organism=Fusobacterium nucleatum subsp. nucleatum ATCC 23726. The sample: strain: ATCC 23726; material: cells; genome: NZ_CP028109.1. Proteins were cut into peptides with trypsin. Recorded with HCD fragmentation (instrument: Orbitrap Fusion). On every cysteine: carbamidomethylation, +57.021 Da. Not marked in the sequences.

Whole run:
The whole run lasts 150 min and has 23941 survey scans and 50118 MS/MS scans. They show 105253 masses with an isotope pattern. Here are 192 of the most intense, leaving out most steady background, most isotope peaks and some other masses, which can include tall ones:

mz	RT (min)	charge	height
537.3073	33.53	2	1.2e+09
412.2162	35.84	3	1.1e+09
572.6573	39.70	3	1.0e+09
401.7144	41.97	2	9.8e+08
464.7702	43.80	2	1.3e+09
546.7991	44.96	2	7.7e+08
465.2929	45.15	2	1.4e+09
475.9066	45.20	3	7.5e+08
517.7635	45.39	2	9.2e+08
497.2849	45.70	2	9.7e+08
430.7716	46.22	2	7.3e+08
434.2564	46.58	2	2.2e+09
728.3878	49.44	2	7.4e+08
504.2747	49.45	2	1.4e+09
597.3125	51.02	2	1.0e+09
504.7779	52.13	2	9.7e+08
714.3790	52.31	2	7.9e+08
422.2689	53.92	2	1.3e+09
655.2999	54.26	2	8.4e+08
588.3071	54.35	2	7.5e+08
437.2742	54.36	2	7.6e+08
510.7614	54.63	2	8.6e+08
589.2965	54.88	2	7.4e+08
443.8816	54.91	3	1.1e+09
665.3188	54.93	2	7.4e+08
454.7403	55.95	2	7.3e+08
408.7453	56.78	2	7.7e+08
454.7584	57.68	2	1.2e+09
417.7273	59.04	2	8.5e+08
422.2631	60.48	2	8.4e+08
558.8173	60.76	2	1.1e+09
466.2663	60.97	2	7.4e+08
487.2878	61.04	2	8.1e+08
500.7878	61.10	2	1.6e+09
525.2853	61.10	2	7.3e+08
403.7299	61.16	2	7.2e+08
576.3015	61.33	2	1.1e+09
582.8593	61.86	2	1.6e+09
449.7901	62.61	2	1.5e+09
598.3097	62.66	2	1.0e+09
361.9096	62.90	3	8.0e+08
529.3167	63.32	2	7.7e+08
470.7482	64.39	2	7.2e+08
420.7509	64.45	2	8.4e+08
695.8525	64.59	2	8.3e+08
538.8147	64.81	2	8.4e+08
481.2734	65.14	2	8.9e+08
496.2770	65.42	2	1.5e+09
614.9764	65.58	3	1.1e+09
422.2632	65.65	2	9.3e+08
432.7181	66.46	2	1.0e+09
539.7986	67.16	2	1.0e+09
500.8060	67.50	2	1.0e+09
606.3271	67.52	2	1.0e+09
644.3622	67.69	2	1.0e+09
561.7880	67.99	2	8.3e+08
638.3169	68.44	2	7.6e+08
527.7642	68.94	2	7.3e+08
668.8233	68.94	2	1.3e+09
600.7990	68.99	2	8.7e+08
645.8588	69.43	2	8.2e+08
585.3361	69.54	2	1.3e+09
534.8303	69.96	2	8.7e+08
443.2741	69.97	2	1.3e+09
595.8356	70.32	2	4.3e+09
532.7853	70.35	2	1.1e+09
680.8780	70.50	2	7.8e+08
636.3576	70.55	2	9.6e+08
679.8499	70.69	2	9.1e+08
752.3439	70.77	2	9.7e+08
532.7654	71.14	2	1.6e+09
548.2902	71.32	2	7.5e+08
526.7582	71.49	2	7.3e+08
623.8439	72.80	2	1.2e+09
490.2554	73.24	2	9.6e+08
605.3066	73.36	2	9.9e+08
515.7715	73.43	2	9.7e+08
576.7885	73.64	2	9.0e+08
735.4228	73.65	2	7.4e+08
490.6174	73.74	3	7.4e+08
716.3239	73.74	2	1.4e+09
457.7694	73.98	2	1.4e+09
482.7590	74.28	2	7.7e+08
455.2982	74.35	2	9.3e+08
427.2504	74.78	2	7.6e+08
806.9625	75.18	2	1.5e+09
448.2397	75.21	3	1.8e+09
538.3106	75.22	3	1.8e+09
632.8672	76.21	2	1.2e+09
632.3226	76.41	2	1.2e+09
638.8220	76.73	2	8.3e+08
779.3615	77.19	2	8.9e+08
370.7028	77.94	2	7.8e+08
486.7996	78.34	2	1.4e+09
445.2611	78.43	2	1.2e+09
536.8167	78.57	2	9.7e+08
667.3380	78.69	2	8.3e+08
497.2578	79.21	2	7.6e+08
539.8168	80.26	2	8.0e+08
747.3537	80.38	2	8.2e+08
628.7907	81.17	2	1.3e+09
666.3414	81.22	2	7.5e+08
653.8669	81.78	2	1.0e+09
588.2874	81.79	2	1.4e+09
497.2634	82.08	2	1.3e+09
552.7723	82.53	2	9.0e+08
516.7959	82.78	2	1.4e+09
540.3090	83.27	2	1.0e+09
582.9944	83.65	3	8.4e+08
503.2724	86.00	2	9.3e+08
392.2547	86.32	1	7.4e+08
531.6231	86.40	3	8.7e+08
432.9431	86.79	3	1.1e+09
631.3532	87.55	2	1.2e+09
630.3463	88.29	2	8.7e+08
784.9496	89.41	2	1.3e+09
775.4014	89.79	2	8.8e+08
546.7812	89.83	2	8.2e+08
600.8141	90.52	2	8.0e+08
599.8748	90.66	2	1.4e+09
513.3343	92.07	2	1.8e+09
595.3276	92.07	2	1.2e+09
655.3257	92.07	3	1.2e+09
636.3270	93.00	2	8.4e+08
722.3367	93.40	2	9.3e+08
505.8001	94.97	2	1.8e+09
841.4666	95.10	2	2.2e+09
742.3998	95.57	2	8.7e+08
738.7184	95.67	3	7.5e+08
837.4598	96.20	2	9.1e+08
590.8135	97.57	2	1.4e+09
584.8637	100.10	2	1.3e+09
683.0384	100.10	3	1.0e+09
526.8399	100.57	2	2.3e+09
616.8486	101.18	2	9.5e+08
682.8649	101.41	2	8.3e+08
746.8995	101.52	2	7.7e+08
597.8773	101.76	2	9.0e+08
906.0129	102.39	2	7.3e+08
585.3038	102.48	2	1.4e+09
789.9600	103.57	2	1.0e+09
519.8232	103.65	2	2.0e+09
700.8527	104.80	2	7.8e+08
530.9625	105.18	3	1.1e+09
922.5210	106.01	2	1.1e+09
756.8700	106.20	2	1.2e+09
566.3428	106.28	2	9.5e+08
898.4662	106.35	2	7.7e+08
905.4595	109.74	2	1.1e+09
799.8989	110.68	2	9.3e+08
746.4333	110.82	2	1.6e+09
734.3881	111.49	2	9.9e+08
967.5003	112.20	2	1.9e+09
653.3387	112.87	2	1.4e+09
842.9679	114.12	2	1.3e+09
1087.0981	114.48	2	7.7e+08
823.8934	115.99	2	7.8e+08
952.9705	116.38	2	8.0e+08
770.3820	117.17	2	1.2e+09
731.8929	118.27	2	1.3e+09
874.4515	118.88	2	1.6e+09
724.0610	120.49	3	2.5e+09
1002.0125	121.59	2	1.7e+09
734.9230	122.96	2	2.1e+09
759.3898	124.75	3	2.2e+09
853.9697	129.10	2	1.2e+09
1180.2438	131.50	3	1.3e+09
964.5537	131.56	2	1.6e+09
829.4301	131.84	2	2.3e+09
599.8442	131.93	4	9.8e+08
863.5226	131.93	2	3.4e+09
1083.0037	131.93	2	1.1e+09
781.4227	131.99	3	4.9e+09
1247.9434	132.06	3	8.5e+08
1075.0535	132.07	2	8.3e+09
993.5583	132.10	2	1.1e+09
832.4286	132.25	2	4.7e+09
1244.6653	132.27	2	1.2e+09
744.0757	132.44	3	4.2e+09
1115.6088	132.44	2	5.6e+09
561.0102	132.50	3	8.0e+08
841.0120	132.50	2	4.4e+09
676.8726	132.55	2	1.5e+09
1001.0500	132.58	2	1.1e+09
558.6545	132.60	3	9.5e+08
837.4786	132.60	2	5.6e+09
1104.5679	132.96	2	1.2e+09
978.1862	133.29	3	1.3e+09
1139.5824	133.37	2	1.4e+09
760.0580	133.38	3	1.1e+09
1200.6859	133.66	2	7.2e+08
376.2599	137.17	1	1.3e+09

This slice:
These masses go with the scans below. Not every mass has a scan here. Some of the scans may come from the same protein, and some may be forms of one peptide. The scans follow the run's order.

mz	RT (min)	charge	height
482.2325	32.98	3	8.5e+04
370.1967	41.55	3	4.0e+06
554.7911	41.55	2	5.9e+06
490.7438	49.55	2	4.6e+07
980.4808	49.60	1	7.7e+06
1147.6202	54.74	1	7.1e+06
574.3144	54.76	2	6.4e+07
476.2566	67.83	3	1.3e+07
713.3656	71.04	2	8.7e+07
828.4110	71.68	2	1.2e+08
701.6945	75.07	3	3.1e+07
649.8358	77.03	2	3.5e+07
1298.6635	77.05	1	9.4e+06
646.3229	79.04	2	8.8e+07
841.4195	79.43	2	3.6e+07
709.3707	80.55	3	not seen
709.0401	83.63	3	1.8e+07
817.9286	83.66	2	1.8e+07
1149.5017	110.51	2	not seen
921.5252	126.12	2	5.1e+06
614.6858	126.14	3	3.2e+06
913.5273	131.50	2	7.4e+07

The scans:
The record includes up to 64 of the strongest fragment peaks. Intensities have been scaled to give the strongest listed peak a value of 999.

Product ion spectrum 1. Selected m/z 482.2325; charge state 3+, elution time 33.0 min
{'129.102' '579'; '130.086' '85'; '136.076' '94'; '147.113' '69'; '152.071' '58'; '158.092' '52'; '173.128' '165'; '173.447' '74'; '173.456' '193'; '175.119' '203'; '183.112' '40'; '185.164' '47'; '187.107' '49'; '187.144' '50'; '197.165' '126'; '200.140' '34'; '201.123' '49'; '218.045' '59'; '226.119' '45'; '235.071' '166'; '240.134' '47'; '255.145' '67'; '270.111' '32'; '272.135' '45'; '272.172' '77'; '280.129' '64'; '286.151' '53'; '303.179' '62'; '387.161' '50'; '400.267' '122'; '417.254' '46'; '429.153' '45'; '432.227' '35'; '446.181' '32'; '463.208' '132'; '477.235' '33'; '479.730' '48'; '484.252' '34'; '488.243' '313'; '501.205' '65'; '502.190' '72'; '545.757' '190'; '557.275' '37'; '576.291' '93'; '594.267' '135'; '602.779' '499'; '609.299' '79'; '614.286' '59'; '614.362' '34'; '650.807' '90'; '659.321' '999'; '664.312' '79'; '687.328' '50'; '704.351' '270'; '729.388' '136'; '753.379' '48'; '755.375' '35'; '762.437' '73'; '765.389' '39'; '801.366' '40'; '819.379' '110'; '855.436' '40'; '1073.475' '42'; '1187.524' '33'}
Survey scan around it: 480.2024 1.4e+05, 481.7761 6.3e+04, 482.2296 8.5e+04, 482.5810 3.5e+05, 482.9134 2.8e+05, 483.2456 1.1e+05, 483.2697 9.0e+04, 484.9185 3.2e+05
Interpretation: no confident match

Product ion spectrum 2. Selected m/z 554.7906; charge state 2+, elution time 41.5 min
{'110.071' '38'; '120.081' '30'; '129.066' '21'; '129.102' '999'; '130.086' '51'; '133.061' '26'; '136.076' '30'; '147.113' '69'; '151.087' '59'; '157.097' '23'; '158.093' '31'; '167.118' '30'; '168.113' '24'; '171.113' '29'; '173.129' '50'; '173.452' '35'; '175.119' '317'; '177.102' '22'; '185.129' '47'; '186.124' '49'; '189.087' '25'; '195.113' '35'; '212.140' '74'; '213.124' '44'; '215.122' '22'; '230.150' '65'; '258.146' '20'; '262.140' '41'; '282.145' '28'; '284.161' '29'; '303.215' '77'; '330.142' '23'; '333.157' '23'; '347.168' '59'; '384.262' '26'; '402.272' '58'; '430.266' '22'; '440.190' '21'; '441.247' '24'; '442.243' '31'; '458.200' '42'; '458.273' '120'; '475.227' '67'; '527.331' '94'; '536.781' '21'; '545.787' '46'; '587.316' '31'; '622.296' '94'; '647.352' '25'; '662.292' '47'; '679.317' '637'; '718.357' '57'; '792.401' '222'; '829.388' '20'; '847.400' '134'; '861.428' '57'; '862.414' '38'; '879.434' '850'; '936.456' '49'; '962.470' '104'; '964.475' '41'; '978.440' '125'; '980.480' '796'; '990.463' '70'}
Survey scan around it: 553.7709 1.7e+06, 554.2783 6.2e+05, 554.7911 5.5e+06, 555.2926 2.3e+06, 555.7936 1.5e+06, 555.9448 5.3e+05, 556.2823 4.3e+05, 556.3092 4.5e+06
Interpretation: KTSIGFQGDR
Conf.: confident, 99%
Lower-ranked matches: none found
Protein: META domain protein (HMPREF0397_1592, D5REF7)
Peak labels:
- Imm-F, 120.08
- y1-NH3+, 158.09
- internal IG, 171.11
- y1+, 175.12
- internal TS, 189.09
- b2-H2O+, 212.14
- b2-NH3+, 213.12
- b2+, 230.15
- internal SIG, 258.15
- y3-NH3+, 330.14
- internal GFQ, 333.16
- y3+, 347.17
- a4+, 402.27
- b4+, 430.27
- y4-NH3+, 458.20
- y4+, 475.23
- precursor-H2O++, 545.79
- y5+, 622.30
- y6-NH3+, 662.29
- y6+, 679.32
- y7+, 792.40
- y8-H2O+, 861.43
- y8-NH3+, 862.41
- y8+, 879.43
- y9-H2O+, 962.47
- y9+, 980.48
Probably mixed in: KMEMEPVSR [z=2] - y4+ 458.27, y5+ 587.32, y6+ 718.36, y7+ 847.40, y8+ 978.44

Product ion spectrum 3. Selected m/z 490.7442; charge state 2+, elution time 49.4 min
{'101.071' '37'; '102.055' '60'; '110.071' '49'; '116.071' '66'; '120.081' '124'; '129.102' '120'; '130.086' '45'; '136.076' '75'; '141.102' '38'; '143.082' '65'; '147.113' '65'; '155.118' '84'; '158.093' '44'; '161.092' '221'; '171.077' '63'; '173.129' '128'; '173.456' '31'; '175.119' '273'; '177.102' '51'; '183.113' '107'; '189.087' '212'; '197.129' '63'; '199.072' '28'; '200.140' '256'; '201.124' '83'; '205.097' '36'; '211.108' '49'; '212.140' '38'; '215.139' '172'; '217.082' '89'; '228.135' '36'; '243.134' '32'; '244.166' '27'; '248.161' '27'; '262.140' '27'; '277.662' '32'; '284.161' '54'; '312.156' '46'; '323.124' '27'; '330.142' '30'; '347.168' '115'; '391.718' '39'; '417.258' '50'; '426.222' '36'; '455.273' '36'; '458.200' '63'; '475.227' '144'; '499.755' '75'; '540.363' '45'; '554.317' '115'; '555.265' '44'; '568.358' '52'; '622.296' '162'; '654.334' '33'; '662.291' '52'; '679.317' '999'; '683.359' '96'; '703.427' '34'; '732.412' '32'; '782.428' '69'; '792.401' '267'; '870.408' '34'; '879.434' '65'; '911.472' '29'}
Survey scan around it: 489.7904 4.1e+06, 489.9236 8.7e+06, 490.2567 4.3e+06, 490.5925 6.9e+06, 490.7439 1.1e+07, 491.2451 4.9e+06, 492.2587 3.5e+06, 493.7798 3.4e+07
Against scan 2, this peptide measures about 128.09 Da lighter. Recurring here: that scan's y1+, y3+, y4+, y5+, y6+, y7+ and y8+.
Interpretation: TSIGFQGDR
Conf.: confident, 99%
Lower-ranked matches: none found
Protein: META domain protein (HMPREF0397_1592, D5REF7)
Peak labels:
- Imm-Q, 101.07
- Imm-F, 120.08
- y1-NH3+, 158.09
- a2+, 161.09
- b2-H2O+, 171.08
- internal SI-CO, 173.13
- y1+, 175.12
- internal GF-CO, 177.10
- internal SI-H2O, 183.11
- b2+, 189.09
- internal SI, 201.12
- internal GF, 205.10
- b3-H2O+, 284.16
- y3-NH3+, 330.14
- y3+, 347.17
- y4-NH3+, 458.20
- y4+, 475.23
- y5+, 622.30
- y6-NH3+, 662.29
- y6+, 679.32
- y7+, 792.40
- y8+, 879.43
Probably mixed in: NLEISEVEHNRK [z=3] - y1+ 147.11, b2+ 228.14, y3+ 417.26, y4+ 554.32, y5+ 683.36, y6+ 782.43, y7+ 911.47

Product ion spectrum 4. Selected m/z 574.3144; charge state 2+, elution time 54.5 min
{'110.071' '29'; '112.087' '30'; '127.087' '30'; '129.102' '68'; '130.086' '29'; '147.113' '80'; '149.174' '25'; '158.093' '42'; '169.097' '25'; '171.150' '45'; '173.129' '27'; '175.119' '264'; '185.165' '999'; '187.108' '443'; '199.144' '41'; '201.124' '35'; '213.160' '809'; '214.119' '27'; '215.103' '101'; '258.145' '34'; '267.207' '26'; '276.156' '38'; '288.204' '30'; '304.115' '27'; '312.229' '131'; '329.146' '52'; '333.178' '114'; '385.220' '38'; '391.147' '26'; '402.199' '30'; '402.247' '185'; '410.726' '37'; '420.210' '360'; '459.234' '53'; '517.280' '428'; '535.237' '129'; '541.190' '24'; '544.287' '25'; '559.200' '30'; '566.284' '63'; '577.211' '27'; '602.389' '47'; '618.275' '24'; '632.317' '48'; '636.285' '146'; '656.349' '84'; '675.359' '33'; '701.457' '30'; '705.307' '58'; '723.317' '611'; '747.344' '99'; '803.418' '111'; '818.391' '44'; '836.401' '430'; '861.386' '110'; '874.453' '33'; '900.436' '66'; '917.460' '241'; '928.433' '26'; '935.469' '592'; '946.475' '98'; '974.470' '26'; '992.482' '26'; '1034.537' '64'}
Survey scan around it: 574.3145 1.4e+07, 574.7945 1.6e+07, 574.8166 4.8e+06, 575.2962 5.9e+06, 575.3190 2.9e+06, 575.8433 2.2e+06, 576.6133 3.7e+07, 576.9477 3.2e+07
Interpretation: IVVLSTDSGEK
Conf.: confident, 99%
Lower-ranked matches: none found
Protein: cysteine synthase (cysK, D5RBE8)
Peak labels:
- y1-H2O+, 129.10
- y1-NH3+, 130.09
- y1+, 147.11
- internal VV-CO, 171.15
- internal LS-CO, 173.13
- a2+, 185.17
- internal VV, 199.14
- internal LS, 201.12
- b2+, 213.16
- y2-H2O+, 258.15
- y2+, 276.16
- internal STD, 304.12
- b3+, 312.23
- y3+, 333.18
- internal STDS, 391.15
- y4-H2O+, 402.20
- y4+, 420.21
- y9-H2O++, 459.23
- y5+, 535.24
- y6-H2O+, 618.28
- y6+, 636.29
- y7-H2O+, 705.31
- y7+, 723.32
- y8-H2O+, 818.39
- y8+, 836.40
- y9-H2O+, 917.46
- y9+, 935.47
- y10+, 1034.54
Probably mixed in: DVNFRDNIR [z=2] - y1+ 175.12, b2+ 215.10, y2+ 288.20, b3+ 329.15, y3+ 402.25, b5+ 632.32, b6+ 747.34, b7+ 861.39, b8+ 974.47

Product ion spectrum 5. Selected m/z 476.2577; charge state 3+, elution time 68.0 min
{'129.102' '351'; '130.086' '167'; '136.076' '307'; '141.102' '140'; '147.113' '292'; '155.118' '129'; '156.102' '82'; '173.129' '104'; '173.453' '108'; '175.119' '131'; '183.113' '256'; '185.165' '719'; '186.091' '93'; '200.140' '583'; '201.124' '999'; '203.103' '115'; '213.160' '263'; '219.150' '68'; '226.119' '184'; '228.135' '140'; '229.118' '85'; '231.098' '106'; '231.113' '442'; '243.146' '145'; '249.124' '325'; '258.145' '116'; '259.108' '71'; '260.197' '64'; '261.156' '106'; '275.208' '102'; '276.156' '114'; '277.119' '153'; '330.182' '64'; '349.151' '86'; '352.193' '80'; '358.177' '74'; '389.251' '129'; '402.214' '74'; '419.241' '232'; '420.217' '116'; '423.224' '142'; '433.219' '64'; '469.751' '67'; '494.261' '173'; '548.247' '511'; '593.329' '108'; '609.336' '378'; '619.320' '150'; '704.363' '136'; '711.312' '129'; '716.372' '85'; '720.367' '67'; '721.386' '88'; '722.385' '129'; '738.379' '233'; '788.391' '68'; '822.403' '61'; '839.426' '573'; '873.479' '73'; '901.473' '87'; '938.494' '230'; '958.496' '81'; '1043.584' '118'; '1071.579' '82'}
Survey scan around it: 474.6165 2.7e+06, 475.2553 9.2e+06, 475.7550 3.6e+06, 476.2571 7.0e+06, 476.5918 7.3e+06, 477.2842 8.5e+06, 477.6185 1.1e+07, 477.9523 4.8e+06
Interpretation: EFVIVTEGYNKK
Conf.: confident, 99%
Lower-ranked matches: none found
Protein: META domain protein (HMPREF0397_1592, D5REF7)
Peak labels:
- y1-H2O+, 129.10
- y1-NH3+, 130.09
- Imm-Y, 136.08
- y1+, 147.11
- a2+, 249.12
- b2-H2O+, 259.11
- y2+, 275.21
- b2+, 277.12
- b3-H2O+, 358.18
- y3+, 389.25
- y7++, 420.22
- y8++, 469.75
- y5+, 609.34
- y6-H2O+, 720.37
- y6+, 738.38
- y7-NH3+, 822.40
- y7+, 839.43
- y8+, 938.49
Probably mixed in: DIQVAFEK [z=2] - b2+ 229.12, y2+ 276.16, y3+ 423.22, y4+ 494.26, y5+ 593.33, y6+ 721.39

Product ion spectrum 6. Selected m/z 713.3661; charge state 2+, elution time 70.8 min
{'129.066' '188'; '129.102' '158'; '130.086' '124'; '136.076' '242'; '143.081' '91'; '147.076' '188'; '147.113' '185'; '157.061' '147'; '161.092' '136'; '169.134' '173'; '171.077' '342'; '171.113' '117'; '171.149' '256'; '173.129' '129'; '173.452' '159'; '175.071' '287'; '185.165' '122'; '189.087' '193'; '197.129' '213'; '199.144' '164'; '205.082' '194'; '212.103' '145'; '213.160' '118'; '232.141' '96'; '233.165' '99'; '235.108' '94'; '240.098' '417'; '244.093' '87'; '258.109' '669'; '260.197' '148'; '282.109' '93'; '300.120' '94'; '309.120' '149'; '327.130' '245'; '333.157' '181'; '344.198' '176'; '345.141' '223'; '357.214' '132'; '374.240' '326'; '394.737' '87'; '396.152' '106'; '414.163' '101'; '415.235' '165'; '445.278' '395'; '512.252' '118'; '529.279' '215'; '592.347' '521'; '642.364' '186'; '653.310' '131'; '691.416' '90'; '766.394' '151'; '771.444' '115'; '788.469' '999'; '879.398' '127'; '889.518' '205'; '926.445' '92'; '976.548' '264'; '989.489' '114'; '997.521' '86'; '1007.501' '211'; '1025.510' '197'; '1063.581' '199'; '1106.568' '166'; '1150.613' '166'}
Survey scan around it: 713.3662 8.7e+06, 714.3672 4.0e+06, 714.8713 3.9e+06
Interpretation: SSTSSSTPVFANLK
Conf.: confident, 99%
Lower-ranked matches: none found
Protein: META domain protein (HMPREF0397_1592, D5REF7)
Peak labels:
- y1-H2O+, 129.10
- y1-NH3+, 130.09
- a2+, 147.08
- y1+, 147.11
- b2-H2O+, 157.06
- internal ST-CO, 161.09
- internal PV-CO, 169.13
- internal ST-H2O, 171.08
- b2+, 175.07
- internal ST, 189.09
- internal PV, 197.13
- b3-H2O+, 258.11
- y2+, 260.20
- internal FAN, 333.16
- internal PVF, 344.20
- b4-H2O+, 345.14
- y3-NH3+, 357.21
- y3+, 374.24
- y7++, 394.74
- internal PVFA, 415.24
- y4+, 445.28
- internal PVFAN, 529.28
- y5+, 592.35
- internal PVFANL, 642.36
- y6+, 691.42
- y7-NH3+, 771.44
- y7+, 788.47
- y8+, 889.52
- y9+, 976.55
- y10+, 1063.58
- y11+, 1150.61

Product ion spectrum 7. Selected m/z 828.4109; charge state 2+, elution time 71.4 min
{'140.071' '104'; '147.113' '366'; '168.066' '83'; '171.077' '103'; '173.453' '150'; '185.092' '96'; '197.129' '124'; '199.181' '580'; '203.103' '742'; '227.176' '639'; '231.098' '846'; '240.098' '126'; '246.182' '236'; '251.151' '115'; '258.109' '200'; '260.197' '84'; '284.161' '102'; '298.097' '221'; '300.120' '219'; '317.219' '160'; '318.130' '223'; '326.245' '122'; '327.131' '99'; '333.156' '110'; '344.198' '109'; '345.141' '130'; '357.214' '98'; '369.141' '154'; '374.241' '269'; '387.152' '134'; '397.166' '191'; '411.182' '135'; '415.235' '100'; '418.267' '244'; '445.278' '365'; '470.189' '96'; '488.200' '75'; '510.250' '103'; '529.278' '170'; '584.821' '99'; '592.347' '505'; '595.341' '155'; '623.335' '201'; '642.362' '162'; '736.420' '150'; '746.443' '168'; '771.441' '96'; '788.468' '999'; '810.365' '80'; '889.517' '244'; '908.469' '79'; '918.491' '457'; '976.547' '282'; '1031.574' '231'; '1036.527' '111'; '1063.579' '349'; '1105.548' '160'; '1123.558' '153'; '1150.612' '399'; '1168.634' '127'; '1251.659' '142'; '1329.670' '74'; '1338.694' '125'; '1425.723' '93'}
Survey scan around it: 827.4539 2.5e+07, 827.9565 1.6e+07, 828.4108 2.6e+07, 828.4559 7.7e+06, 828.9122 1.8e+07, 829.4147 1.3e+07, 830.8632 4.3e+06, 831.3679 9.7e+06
Compared with scan 6, this peptide measures about 230.09 Da heavier. The peaks in common include that scan's y3+, y4+, y5+, y7+, y8+, y9+, y10+ and y11+.
Interpretation: TESSTSSSTPVFANLK
Conf.: confident, 99%
Lower-ranked matches: none found
Protein: META domain protein (HMPREF0397_1592, D5REF7)
Peak labels:
- y1+, 147.11
- internal PV, 197.13
- a2+, 203.10
- b2+, 231.10
- y2+, 260.20
- b3-H2O+, 300.12
- b3+, 318.13
- internal FAN, 333.16
- internal PVF, 344.20
- y3-NH3+, 357.21
- y3+, 374.24
- b4-H2O+, 387.15
- internal PVFA, 415.24
- y4+, 445.28
- b5-H2O+, 488.20
- internal PVFAN, 529.28
- y5+, 592.35
- internal PVFANL, 642.36
- y7-NH3+, 771.44
- y7+, 788.47
- y8+, 889.52
- y9+, 976.55
- y10+, 1063.58
- y11+, 1150.61
- y12+, 1251.66
- y13+, 1338.69
- y14+, 1425.72

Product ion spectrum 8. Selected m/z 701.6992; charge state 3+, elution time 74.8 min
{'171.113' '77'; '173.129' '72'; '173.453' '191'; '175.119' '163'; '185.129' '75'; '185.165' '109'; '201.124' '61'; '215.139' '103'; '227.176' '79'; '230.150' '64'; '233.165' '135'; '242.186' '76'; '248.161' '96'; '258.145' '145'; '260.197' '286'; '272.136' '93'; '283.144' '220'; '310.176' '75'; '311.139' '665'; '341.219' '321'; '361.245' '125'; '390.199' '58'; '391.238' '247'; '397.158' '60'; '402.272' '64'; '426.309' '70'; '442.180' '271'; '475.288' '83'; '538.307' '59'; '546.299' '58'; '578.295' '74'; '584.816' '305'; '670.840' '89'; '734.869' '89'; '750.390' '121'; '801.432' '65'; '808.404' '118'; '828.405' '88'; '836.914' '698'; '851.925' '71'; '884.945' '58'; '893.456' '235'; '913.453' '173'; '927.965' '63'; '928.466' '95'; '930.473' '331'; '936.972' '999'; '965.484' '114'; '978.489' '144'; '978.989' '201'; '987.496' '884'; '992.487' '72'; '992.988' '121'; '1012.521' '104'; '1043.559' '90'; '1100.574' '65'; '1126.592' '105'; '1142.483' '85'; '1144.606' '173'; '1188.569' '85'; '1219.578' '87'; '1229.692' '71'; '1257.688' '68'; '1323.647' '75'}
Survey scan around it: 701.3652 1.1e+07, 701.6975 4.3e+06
Interpretation: KTSIGFQGDRVYGFSGINR at M+1
Conf.: confident, 99%
Lower-ranked matches: none found
Protein: META domain protein (HMPREF0397_1592, D5REF7)
Peak labels:
- internal IG, 171.11
- internal SI-CO, 173.13
- y1+, 175.12
- internal SI, 201.12
- b2+, 230.15
- internal SIG, 258.15
- y2-NH3+, 272.14
- y5+, 546.30
- y10++, 584.82
- y12++, 670.84
- y13++, 734.87
- y7+, 750.39
- b8-H2O+, 801.43
- y14++, 808.40
- y15-NH3++, 828.41
- y15++, 836.91
- y16-NH3++, 884.95
- y16++, 893.46
- y8+, 913.45
- y17-H2O++, 927.97
- y17-NH3++, 928.47
- y17++, 936.97
- y18-H2O++, 978.49
- y18-NH3++, 978.99
- y18++, 987.50
- y9+, 1012.52
- y12-NH3+, 1323.65

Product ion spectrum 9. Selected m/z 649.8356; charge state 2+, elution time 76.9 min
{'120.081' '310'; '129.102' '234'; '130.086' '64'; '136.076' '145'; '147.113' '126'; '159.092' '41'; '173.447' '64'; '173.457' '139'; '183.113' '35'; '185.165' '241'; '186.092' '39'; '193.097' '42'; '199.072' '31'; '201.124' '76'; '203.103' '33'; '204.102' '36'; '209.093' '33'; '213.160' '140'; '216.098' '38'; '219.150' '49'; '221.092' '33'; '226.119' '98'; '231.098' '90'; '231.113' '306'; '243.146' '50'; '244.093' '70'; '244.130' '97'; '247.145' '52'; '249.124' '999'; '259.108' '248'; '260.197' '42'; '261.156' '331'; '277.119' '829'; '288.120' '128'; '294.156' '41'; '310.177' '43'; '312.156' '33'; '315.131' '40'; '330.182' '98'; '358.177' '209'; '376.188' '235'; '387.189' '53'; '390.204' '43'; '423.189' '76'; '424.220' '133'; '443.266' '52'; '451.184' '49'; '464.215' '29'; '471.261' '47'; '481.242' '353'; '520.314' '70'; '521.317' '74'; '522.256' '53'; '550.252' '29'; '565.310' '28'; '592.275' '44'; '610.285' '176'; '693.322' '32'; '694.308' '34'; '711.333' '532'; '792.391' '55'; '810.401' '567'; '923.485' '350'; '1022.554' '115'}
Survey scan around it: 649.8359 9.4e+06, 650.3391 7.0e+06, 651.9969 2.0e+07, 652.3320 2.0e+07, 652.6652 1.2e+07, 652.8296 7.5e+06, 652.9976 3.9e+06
Compared with scan 5, this peptide measures about 128.09 Da lighter. Shared peaks include that scan's b2+ and y1+. Shifted by that mass: scan 5's y3+ to 261.16 (y2+ here), y5+ to 481.24 (y4+ here), y6+ to 610.29 (y5+ here), y7+ to 711.33 (y6+ here), y8+ to 810.40 (y7+ here).
Interpretation: EFVIVTEGYNK
Conf.: confident, 99%
Lower-ranked matches: none found
Protein: META domain protein (HMPREF0397_1592, D5REF7)
Peak labels:
- Imm-F, 120.08
- y1-H2O+, 129.10
- y1-NH3+, 130.09
- Imm-Y, 136.08
- y1+, 147.11
- internal VT-H2O, 183.11
- internal VI-CO, 185.17
- internal GY-CO, 193.10
- internal VT, 201.12
- internal TE-CO, 203.10
- internal VI, 213.16
- internal FV-CO, 219.15
- internal GY, 221.09
- internal TE, 231.10
- y2-H2O+, 243.15
- y2-NH3+, 244.13
- internal FV, 247.15
- a2+, 249.12
- b2-H2O+, 259.11
- y2+, 261.16
- b2+, 277.12
- internal TEG, 288.12
- b3-H2O+, 358.18
- b3+, 376.19
- internal VTEG, 387.19
- y3+, 424.22
- internal TEGY, 451.18
- y4-NH3+, 464.22
- b4-H2O+, 471.26
- y4+, 481.24
- y5-H2O+, 592.28
- y5+, 610.29
- y6-H2O+, 693.32
- y6-NH3+, 694.31
- y6+, 711.33
- y7-H2O+, 792.39
- y7+, 810.40
- y8+, 923.49
- y9+, 1022.55

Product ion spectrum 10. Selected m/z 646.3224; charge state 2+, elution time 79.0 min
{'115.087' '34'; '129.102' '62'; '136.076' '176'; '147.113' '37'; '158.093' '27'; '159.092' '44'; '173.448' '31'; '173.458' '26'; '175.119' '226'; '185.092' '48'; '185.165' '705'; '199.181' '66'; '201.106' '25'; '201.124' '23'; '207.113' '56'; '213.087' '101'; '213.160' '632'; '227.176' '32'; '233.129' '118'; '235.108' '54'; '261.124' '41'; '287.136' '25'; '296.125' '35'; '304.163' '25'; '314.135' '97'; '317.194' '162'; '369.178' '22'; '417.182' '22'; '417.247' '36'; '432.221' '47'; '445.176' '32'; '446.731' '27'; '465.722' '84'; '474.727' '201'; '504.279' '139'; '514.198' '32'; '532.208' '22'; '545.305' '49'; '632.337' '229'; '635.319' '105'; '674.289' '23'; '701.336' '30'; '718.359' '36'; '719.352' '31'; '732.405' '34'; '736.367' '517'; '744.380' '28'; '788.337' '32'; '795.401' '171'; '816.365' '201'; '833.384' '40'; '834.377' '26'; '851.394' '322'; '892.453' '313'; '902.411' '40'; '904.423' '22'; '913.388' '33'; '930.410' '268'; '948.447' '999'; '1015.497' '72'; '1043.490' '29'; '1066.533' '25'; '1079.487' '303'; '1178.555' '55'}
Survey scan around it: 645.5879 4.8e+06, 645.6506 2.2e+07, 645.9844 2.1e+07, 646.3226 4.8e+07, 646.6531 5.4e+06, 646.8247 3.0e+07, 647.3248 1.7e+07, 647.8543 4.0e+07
Interpretation: IVMPDTMSIER
Conf.: confident, 99%
Lower-ranked matches: none found
Protein: cysteine synthase (cysK, D5RBE8)
Peak labels:
- y1-NH3+, 158.09
- y1+, 175.12
- internal PD-CO, 185.09
- a2+, 185.17
- internal SI, 201.12
- internal PD, 213.09
- b2+, 213.16
- y2-NH3+, 287.14
- internal PDT-H2O, 296.13
- y2+, 304.16
- internal PDT, 314.14
- y3+, 417.25
- internal MPDT, 445.18
- y8-H2O++, 465.72
- y8++, 474.73
- y4+, 504.28
- internal PDTMS, 532.21
- y5+, 635.32
- y6-H2O+, 718.36
- y6+, 736.37
- y7-H2O+, 833.38
- y7+, 851.39
- y8+, 948.45
- y9+, 1079.49
- y10+, 1178.56

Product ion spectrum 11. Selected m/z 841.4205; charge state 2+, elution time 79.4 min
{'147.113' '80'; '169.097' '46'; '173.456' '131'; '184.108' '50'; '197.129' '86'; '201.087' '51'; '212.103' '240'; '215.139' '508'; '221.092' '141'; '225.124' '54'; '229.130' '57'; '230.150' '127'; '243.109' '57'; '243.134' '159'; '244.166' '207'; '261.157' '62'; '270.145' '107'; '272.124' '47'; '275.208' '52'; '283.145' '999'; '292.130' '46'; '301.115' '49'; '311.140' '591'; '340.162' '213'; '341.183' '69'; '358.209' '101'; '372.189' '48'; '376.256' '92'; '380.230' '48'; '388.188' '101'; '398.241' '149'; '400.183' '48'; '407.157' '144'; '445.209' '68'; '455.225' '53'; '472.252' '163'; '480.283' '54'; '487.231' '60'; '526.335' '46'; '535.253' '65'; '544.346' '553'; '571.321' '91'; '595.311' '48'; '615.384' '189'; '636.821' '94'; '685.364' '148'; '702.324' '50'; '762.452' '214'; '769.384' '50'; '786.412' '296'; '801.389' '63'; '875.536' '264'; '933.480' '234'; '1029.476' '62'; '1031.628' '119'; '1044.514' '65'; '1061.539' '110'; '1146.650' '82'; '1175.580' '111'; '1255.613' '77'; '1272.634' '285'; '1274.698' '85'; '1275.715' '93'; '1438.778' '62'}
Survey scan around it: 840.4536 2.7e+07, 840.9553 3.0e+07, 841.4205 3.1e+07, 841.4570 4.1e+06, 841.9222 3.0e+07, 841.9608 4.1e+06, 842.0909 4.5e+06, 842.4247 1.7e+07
Interpretation: YFVPNQFTNVNNPK
Conf.: confident, 99%
Lower-ranked matches: none found
Protein: cysteine synthase (cysK, D5RBE8)
Peak labels:
- y1+, 147.11
- internal PN-CO, 184.11
- internal VP, 197.13
- internal PN, 212.10
- internal NQ, 243.11
- y2+, 244.17
- a2+, 283.15
- b2+, 311.14
- internal PNQ, 340.16
- y3-NH3+, 341.18
- y3+, 358.21
- y4-NH3+, 455.23
- y4+, 472.25
- internal PNQF, 487.23
- y5+, 571.32
- y11++, 636.82
- y6+, 685.36
- internal PNQFTN, 702.32
- y7-NH3+, 769.38
- y7+, 786.41
- y8+, 933.48
- y9-NH3+, 1044.51
- y9+, 1061.54
- y10+, 1175.58
- y11-NH3+, 1255.61
- y11+, 1272.63
Probably mixed in: EIYGADGVIFAPATKK [z=2] - b2+ 243.13, y2+ 275.21, y3+ 376.26, y5+ 544.35, y6+ 615.38, y7+ 762.45, y8+ 875.54, y10+ 1031.63, y11+ 1146.65

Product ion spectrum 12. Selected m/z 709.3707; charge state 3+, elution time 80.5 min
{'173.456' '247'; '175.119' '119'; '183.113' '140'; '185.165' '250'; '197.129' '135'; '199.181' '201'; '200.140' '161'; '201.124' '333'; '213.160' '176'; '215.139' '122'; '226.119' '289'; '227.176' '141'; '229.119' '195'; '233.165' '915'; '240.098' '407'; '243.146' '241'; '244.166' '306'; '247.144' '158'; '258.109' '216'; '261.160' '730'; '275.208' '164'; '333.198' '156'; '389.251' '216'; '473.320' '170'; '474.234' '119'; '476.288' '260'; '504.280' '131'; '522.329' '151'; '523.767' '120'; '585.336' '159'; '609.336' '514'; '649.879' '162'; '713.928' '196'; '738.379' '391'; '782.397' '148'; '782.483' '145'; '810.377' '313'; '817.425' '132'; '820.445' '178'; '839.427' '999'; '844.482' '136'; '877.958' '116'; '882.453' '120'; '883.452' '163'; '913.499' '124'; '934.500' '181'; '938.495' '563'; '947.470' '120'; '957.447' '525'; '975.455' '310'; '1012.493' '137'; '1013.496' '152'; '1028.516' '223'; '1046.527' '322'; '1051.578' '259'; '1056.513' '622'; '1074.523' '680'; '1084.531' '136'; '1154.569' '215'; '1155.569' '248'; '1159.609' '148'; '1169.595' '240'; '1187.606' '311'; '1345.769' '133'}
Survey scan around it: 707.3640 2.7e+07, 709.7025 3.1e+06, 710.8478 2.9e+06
Interpretation: EQLN[+0.9840]GREFVIVTEGYNKK at M+1
Conf.: fairly confident, 90%
Lower-ranked matches: none found
Protein: META domain protein (HMPREF0397_1592, D5REF7)
Peak labels:
- internal VT-H2O, 183.11
- internal VI-CO, 185.17
- internal VT, 201.12
- internal VI, 213.16
- internal LN[+0.9840], 229.12
- b2-H2O+, 240.10
- internal NK, 243.15
- internal FV, 247.14
- b2+, 258.11
- y2+, 275.21
- y3+, 389.25
- y5+, 609.34
- y6+, 738.38
- b7-H2O+, 810.38
- y14++, 820.45
- y7+, 839.43
- y15++, 877.96
- y16++, 934.50
- y8+, 938.50
- b8-H2O+, 957.45
- b8+, 975.46
- a9+, 1046.53
- y9+, 1051.58
- b9-H2O+, 1056.51
- b9+, 1074.52
- a10+, 1159.61
- b10-H2O+, 1169.60
- b10+, 1187.61

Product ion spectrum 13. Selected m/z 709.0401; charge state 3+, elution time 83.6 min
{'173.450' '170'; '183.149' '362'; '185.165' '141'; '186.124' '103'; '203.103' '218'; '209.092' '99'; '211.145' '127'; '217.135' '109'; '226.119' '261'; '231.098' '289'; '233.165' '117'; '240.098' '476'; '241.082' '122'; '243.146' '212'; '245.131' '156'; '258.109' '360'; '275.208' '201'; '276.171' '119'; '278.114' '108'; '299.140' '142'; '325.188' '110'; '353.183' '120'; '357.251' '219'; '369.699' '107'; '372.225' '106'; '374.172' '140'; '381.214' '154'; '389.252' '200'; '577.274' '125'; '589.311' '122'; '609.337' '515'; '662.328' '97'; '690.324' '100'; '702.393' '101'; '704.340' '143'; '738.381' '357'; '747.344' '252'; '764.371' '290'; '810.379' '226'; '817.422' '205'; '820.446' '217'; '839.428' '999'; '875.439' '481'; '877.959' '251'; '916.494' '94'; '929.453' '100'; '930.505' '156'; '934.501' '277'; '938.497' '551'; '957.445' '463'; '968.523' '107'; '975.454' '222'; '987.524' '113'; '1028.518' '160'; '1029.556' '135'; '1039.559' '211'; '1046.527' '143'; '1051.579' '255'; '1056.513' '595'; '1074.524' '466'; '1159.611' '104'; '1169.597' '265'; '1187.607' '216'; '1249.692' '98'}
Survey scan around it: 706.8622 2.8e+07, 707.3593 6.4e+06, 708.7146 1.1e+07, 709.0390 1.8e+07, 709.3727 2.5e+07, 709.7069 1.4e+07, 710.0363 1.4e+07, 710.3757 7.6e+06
Compared with scan 5, this peptide measures about 698.35 Da heavier. The peaks in common include scan 5's y2+, y3+, y5+, y6+, y7+ and y8+. Moved by the same mass: scan 5's b2+ to 975.45 (b8+ here).
Interpretation: EQLN[+0.9840]GREFVIVTEGYNKK
Conf.: confident, 99%
Lower-ranked matches: none found
Protein: META domain protein (HMPREF0397_1592, D5REF7)
Peak labels:
- internal TE-CO, 203.10
- internal TE, 231.10
- b2-H2O+, 240.10
- b2-NH3+, 241.08
- internal NK, 243.15
- b2+, 258.11
- y2+, 275.21
- internal YN, 278.11
- b3-H2O+, 353.18
- y3-NH3+, 372.23
- y3+, 389.25
- y5+, 609.34
- y6+, 738.38
- b7-H2O+, 810.38
- y14++, 820.45
- y7+, 839.43
- y15++, 877.96
- y16++, 934.50
- y8+, 938.50
- b8-H2O+, 957.45
- b8+, 975.45
- a9+, 1046.53
- y9+, 1051.58
- b9-H2O+, 1056.51
- b9+, 1074.52
- a10+, 1159.61
- b10-H2O+, 1169.60
- b10+, 1187.61

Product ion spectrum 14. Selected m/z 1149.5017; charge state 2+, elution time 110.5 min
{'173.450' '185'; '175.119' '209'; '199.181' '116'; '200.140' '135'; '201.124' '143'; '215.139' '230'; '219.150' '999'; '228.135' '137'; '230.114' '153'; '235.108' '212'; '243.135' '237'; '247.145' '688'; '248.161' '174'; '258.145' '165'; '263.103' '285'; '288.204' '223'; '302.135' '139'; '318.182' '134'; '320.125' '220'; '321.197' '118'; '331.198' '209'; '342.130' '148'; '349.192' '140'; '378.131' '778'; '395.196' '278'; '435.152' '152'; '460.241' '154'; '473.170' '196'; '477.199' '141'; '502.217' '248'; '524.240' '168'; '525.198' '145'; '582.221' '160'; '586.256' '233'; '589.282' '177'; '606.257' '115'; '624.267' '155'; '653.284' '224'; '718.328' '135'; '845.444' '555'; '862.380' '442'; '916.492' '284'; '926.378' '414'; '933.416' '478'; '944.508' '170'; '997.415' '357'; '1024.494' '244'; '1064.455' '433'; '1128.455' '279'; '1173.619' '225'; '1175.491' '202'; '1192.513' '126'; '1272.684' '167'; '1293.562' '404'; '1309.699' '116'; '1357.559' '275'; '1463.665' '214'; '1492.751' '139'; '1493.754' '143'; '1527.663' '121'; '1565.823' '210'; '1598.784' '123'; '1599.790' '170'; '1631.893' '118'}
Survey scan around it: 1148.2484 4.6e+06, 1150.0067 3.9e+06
Interpretation: FVFDDFGLTQMAGSEEEM[+15.9949]TK
Conf.: confident, 99%
Lower-ranked matches: none found
Protein: META domain protein (HMPREF0397_1592, D5REF7)
Peak labels:
- a2+, 219.15
- b2+, 247.15
- y2+, 248.16
- internal FGL, 318.18
- internal DFG, 320.13
- y3-CH4SO+, 331.20
- internal FDD, 378.13
- y3+, 395.20
- internal DDFG, 435.15
- y4-CH4SO+, 460.24
- internal VFDD, 477.20
- y4+, 524.24
- internal FDDF, 525.20
- y5-CH4SO+, 589.28
- b5-H2O+, 606.26
- b5+, 624.27
- y5+, 653.28
- y6-CH4SO+, 718.33
- y8-CH4SO+, 862.38
- y8+, 926.38
- y9-CH4SO+, 933.42
- y9+, 997.42
- y10-CH4SO+, 1064.46
- y10+, 1128.46
- y11-CH4SO+, 1192.51
- y12-CH4SO+, 1293.56
- y12+, 1357.56
- y14-CH4SO+, 1463.67
- y14+, 1527.66

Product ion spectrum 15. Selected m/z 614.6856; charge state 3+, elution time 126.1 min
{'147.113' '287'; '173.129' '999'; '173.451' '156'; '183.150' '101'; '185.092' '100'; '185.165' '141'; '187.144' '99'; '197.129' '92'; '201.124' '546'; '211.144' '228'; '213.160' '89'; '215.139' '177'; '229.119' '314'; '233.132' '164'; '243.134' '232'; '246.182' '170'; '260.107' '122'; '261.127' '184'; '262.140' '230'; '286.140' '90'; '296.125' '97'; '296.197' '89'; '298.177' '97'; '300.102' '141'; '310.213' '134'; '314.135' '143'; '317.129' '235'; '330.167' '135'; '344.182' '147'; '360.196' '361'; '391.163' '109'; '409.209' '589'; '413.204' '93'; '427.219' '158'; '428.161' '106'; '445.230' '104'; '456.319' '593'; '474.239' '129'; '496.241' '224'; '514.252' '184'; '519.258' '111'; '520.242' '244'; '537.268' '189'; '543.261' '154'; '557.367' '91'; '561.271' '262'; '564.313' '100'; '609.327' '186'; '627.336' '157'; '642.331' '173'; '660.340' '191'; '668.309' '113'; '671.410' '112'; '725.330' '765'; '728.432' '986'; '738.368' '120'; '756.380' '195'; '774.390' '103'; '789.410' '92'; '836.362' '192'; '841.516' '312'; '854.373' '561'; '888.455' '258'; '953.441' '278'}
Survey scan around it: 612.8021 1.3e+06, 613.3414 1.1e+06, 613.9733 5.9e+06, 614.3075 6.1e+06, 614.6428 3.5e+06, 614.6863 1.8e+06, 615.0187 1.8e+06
Interpretation: M[+15.9949]LVNSVIDLIGNTPLVK
Conf.: confident, 99%
Lower-ranked matches: none found
Protein: cysteine synthase (cysK, D5RBE8)
Peak labels:
- y1+, 147.11
- b2-CH4SO+, 197.13
- a2+, 233.13
- y2+, 246.18
- b2+, 261.13
- b3-CH4SO+, 296.20
- internal PLV, 310.21
- b3+, 360.20
- y4+, 456.32
- b4+, 474.24
- b5-H2O+, 543.26
- y5+, 557.37
- b5+, 561.27
- b6-H2O+, 642.33
- b6+, 660.34
- y6+, 671.41
- y7+, 728.43
- y8+, 841.52
- b8+, 888.46

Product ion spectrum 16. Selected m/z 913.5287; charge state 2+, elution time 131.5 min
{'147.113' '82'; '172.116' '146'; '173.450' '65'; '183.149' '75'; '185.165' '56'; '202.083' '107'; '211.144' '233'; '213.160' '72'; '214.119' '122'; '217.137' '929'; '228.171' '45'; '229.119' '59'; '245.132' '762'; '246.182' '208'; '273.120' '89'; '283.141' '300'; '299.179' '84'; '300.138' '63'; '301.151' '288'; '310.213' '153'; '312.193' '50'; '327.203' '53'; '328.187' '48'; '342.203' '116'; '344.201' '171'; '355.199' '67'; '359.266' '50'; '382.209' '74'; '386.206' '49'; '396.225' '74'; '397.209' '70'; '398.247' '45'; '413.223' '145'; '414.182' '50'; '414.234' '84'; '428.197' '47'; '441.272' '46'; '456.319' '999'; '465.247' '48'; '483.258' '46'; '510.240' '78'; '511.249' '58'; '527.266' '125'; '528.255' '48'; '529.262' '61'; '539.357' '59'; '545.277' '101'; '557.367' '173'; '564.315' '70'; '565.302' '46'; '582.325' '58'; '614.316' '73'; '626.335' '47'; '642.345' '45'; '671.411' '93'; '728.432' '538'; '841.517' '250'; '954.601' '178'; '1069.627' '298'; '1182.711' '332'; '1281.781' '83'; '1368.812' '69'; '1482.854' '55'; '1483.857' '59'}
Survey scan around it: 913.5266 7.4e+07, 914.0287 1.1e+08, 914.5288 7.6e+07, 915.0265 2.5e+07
Compared with scan 15, this peptide measures about 15.99 Da lighter. The peaks in common include scan 15's y1+, y2+, y4+, y5+, y6+, y7+ and y8+. Moved by the same mass: scan 15's b2+ to 245.13, b3+ to 344.20, b5+ to 545.28.
Interpretation: MLVNSVIDLIGNTPLVK
Conf.: confident, 99%
Lower-ranked matches: none found
Protein: cysteine synthase (cysK, D5RBE8)
Peak labels:
- y1+, 147.11
- internal PL-CO, 183.15
- internal LV-CO, 185.17
- internal NS, 202.08
- internal PL, 211.14
- internal LV, 213.16
- internal VN, 214.12
- a2+, 217.14
- y2-H2O+, 228.17
- internal ID, 229.12
- b2+, 245.13
- y2+, 246.18
- internal GNT, 273.12
- internal VNS-H2O, 283.14
- internal VNS, 301.15
- internal PLV, 310.21
- internal TPL, 312.19
- internal LVN, 327.20
- internal VID, 328.19
- internal IDL, 342.20
- b3+, 344.20
- y3+, 359.27
- internal IGNT, 386.21
- internal LVNS, 414.23
- internal VIDL, 441.27
- y4+, 456.32
- b5-H2O+, 527.27
- b5-NH3+, 528.26
- y5-H2O+, 539.36
- b5+, 545.28
- y5+, 557.37
- b6-H2O+, 626.34
- y6+, 671.41
- y7+, 728.43
- y8+, 841.52
- y9+, 954.60
- y10+, 1069.63
- y11+, 1182.71
- y12+, 1281.78
- y13+, 1368.81
- y14+, 1482.85
- y14+ 13C, 1483.86

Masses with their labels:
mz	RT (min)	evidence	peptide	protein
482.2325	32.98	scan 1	unknown	-
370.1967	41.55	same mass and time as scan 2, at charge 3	KTSIGFQGDR	META domain protein (D5REF7)
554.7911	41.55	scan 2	KTSIGFQGDR	META domain protein (D5REF7)
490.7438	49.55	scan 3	TSIGFQGDR	META domain protein (D5REF7)
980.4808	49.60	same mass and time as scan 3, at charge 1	TSIGFQGDR	META domain protein (D5REF7)
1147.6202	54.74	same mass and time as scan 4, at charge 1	IVVLSTDSGEK	cysK
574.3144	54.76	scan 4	IVVLSTDSGEK	cysK
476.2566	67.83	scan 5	EFVIVTEGYNKK	META domain protein (D5REF7)
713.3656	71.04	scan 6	SSTSSSTPVFANLK	META domain protein (D5REF7)
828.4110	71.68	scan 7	TESSTSSSTPVFANLK	META domain protein (D5REF7)
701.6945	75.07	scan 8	KTSIGFQGDRVYGFSGINR at M+1	META domain protein (D5REF7)
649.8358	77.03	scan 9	EFVIVTEGYNK	META domain protein (D5REF7)
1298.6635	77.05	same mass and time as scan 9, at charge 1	EFVIVTEGYNK	META domain protein (D5REF7)
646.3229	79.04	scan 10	IVMPDTMSIER	cysK
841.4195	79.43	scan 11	YFVPNQFTNVNNPK	cysK
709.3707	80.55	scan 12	EQLN[+0.9840]GREFVIVTEGYNKK at M+1	META domain protein (D5REF7)
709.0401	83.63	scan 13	EQLN[+0.9840]GREFVIVTEGYNKK	META domain protein (D5REF7)
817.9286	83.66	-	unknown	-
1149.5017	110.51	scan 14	FVFDDFGLTQMAGSEEEM[+15.9949]TK	META domain protein (D5REF7)
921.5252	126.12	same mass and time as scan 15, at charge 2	M[+15.9949]LVNSVIDLIGNTPLVK	cysK
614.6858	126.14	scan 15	M[+15.9949]LVNSVIDLIGNTPLVK	cysK
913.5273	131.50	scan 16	MLVNSVIDLIGNTPLVK	cysK

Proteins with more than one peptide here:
- Scans 2, 3, 5, 6, 7, 8, 9, 12, 13 and 14: 9 peptides of META domain protein (HMPREF0397_1592, D5REF7). These scans cover residues 30-81 and 93-112 of its 149 residues.
- Scans 4, 10, 11, 15 and 16: 4 peptides of cysteine synthase (cysK, D5RBE8). These scans cover residues 1-17, 90-100, 137-150 and 288-298 of its 306 residues.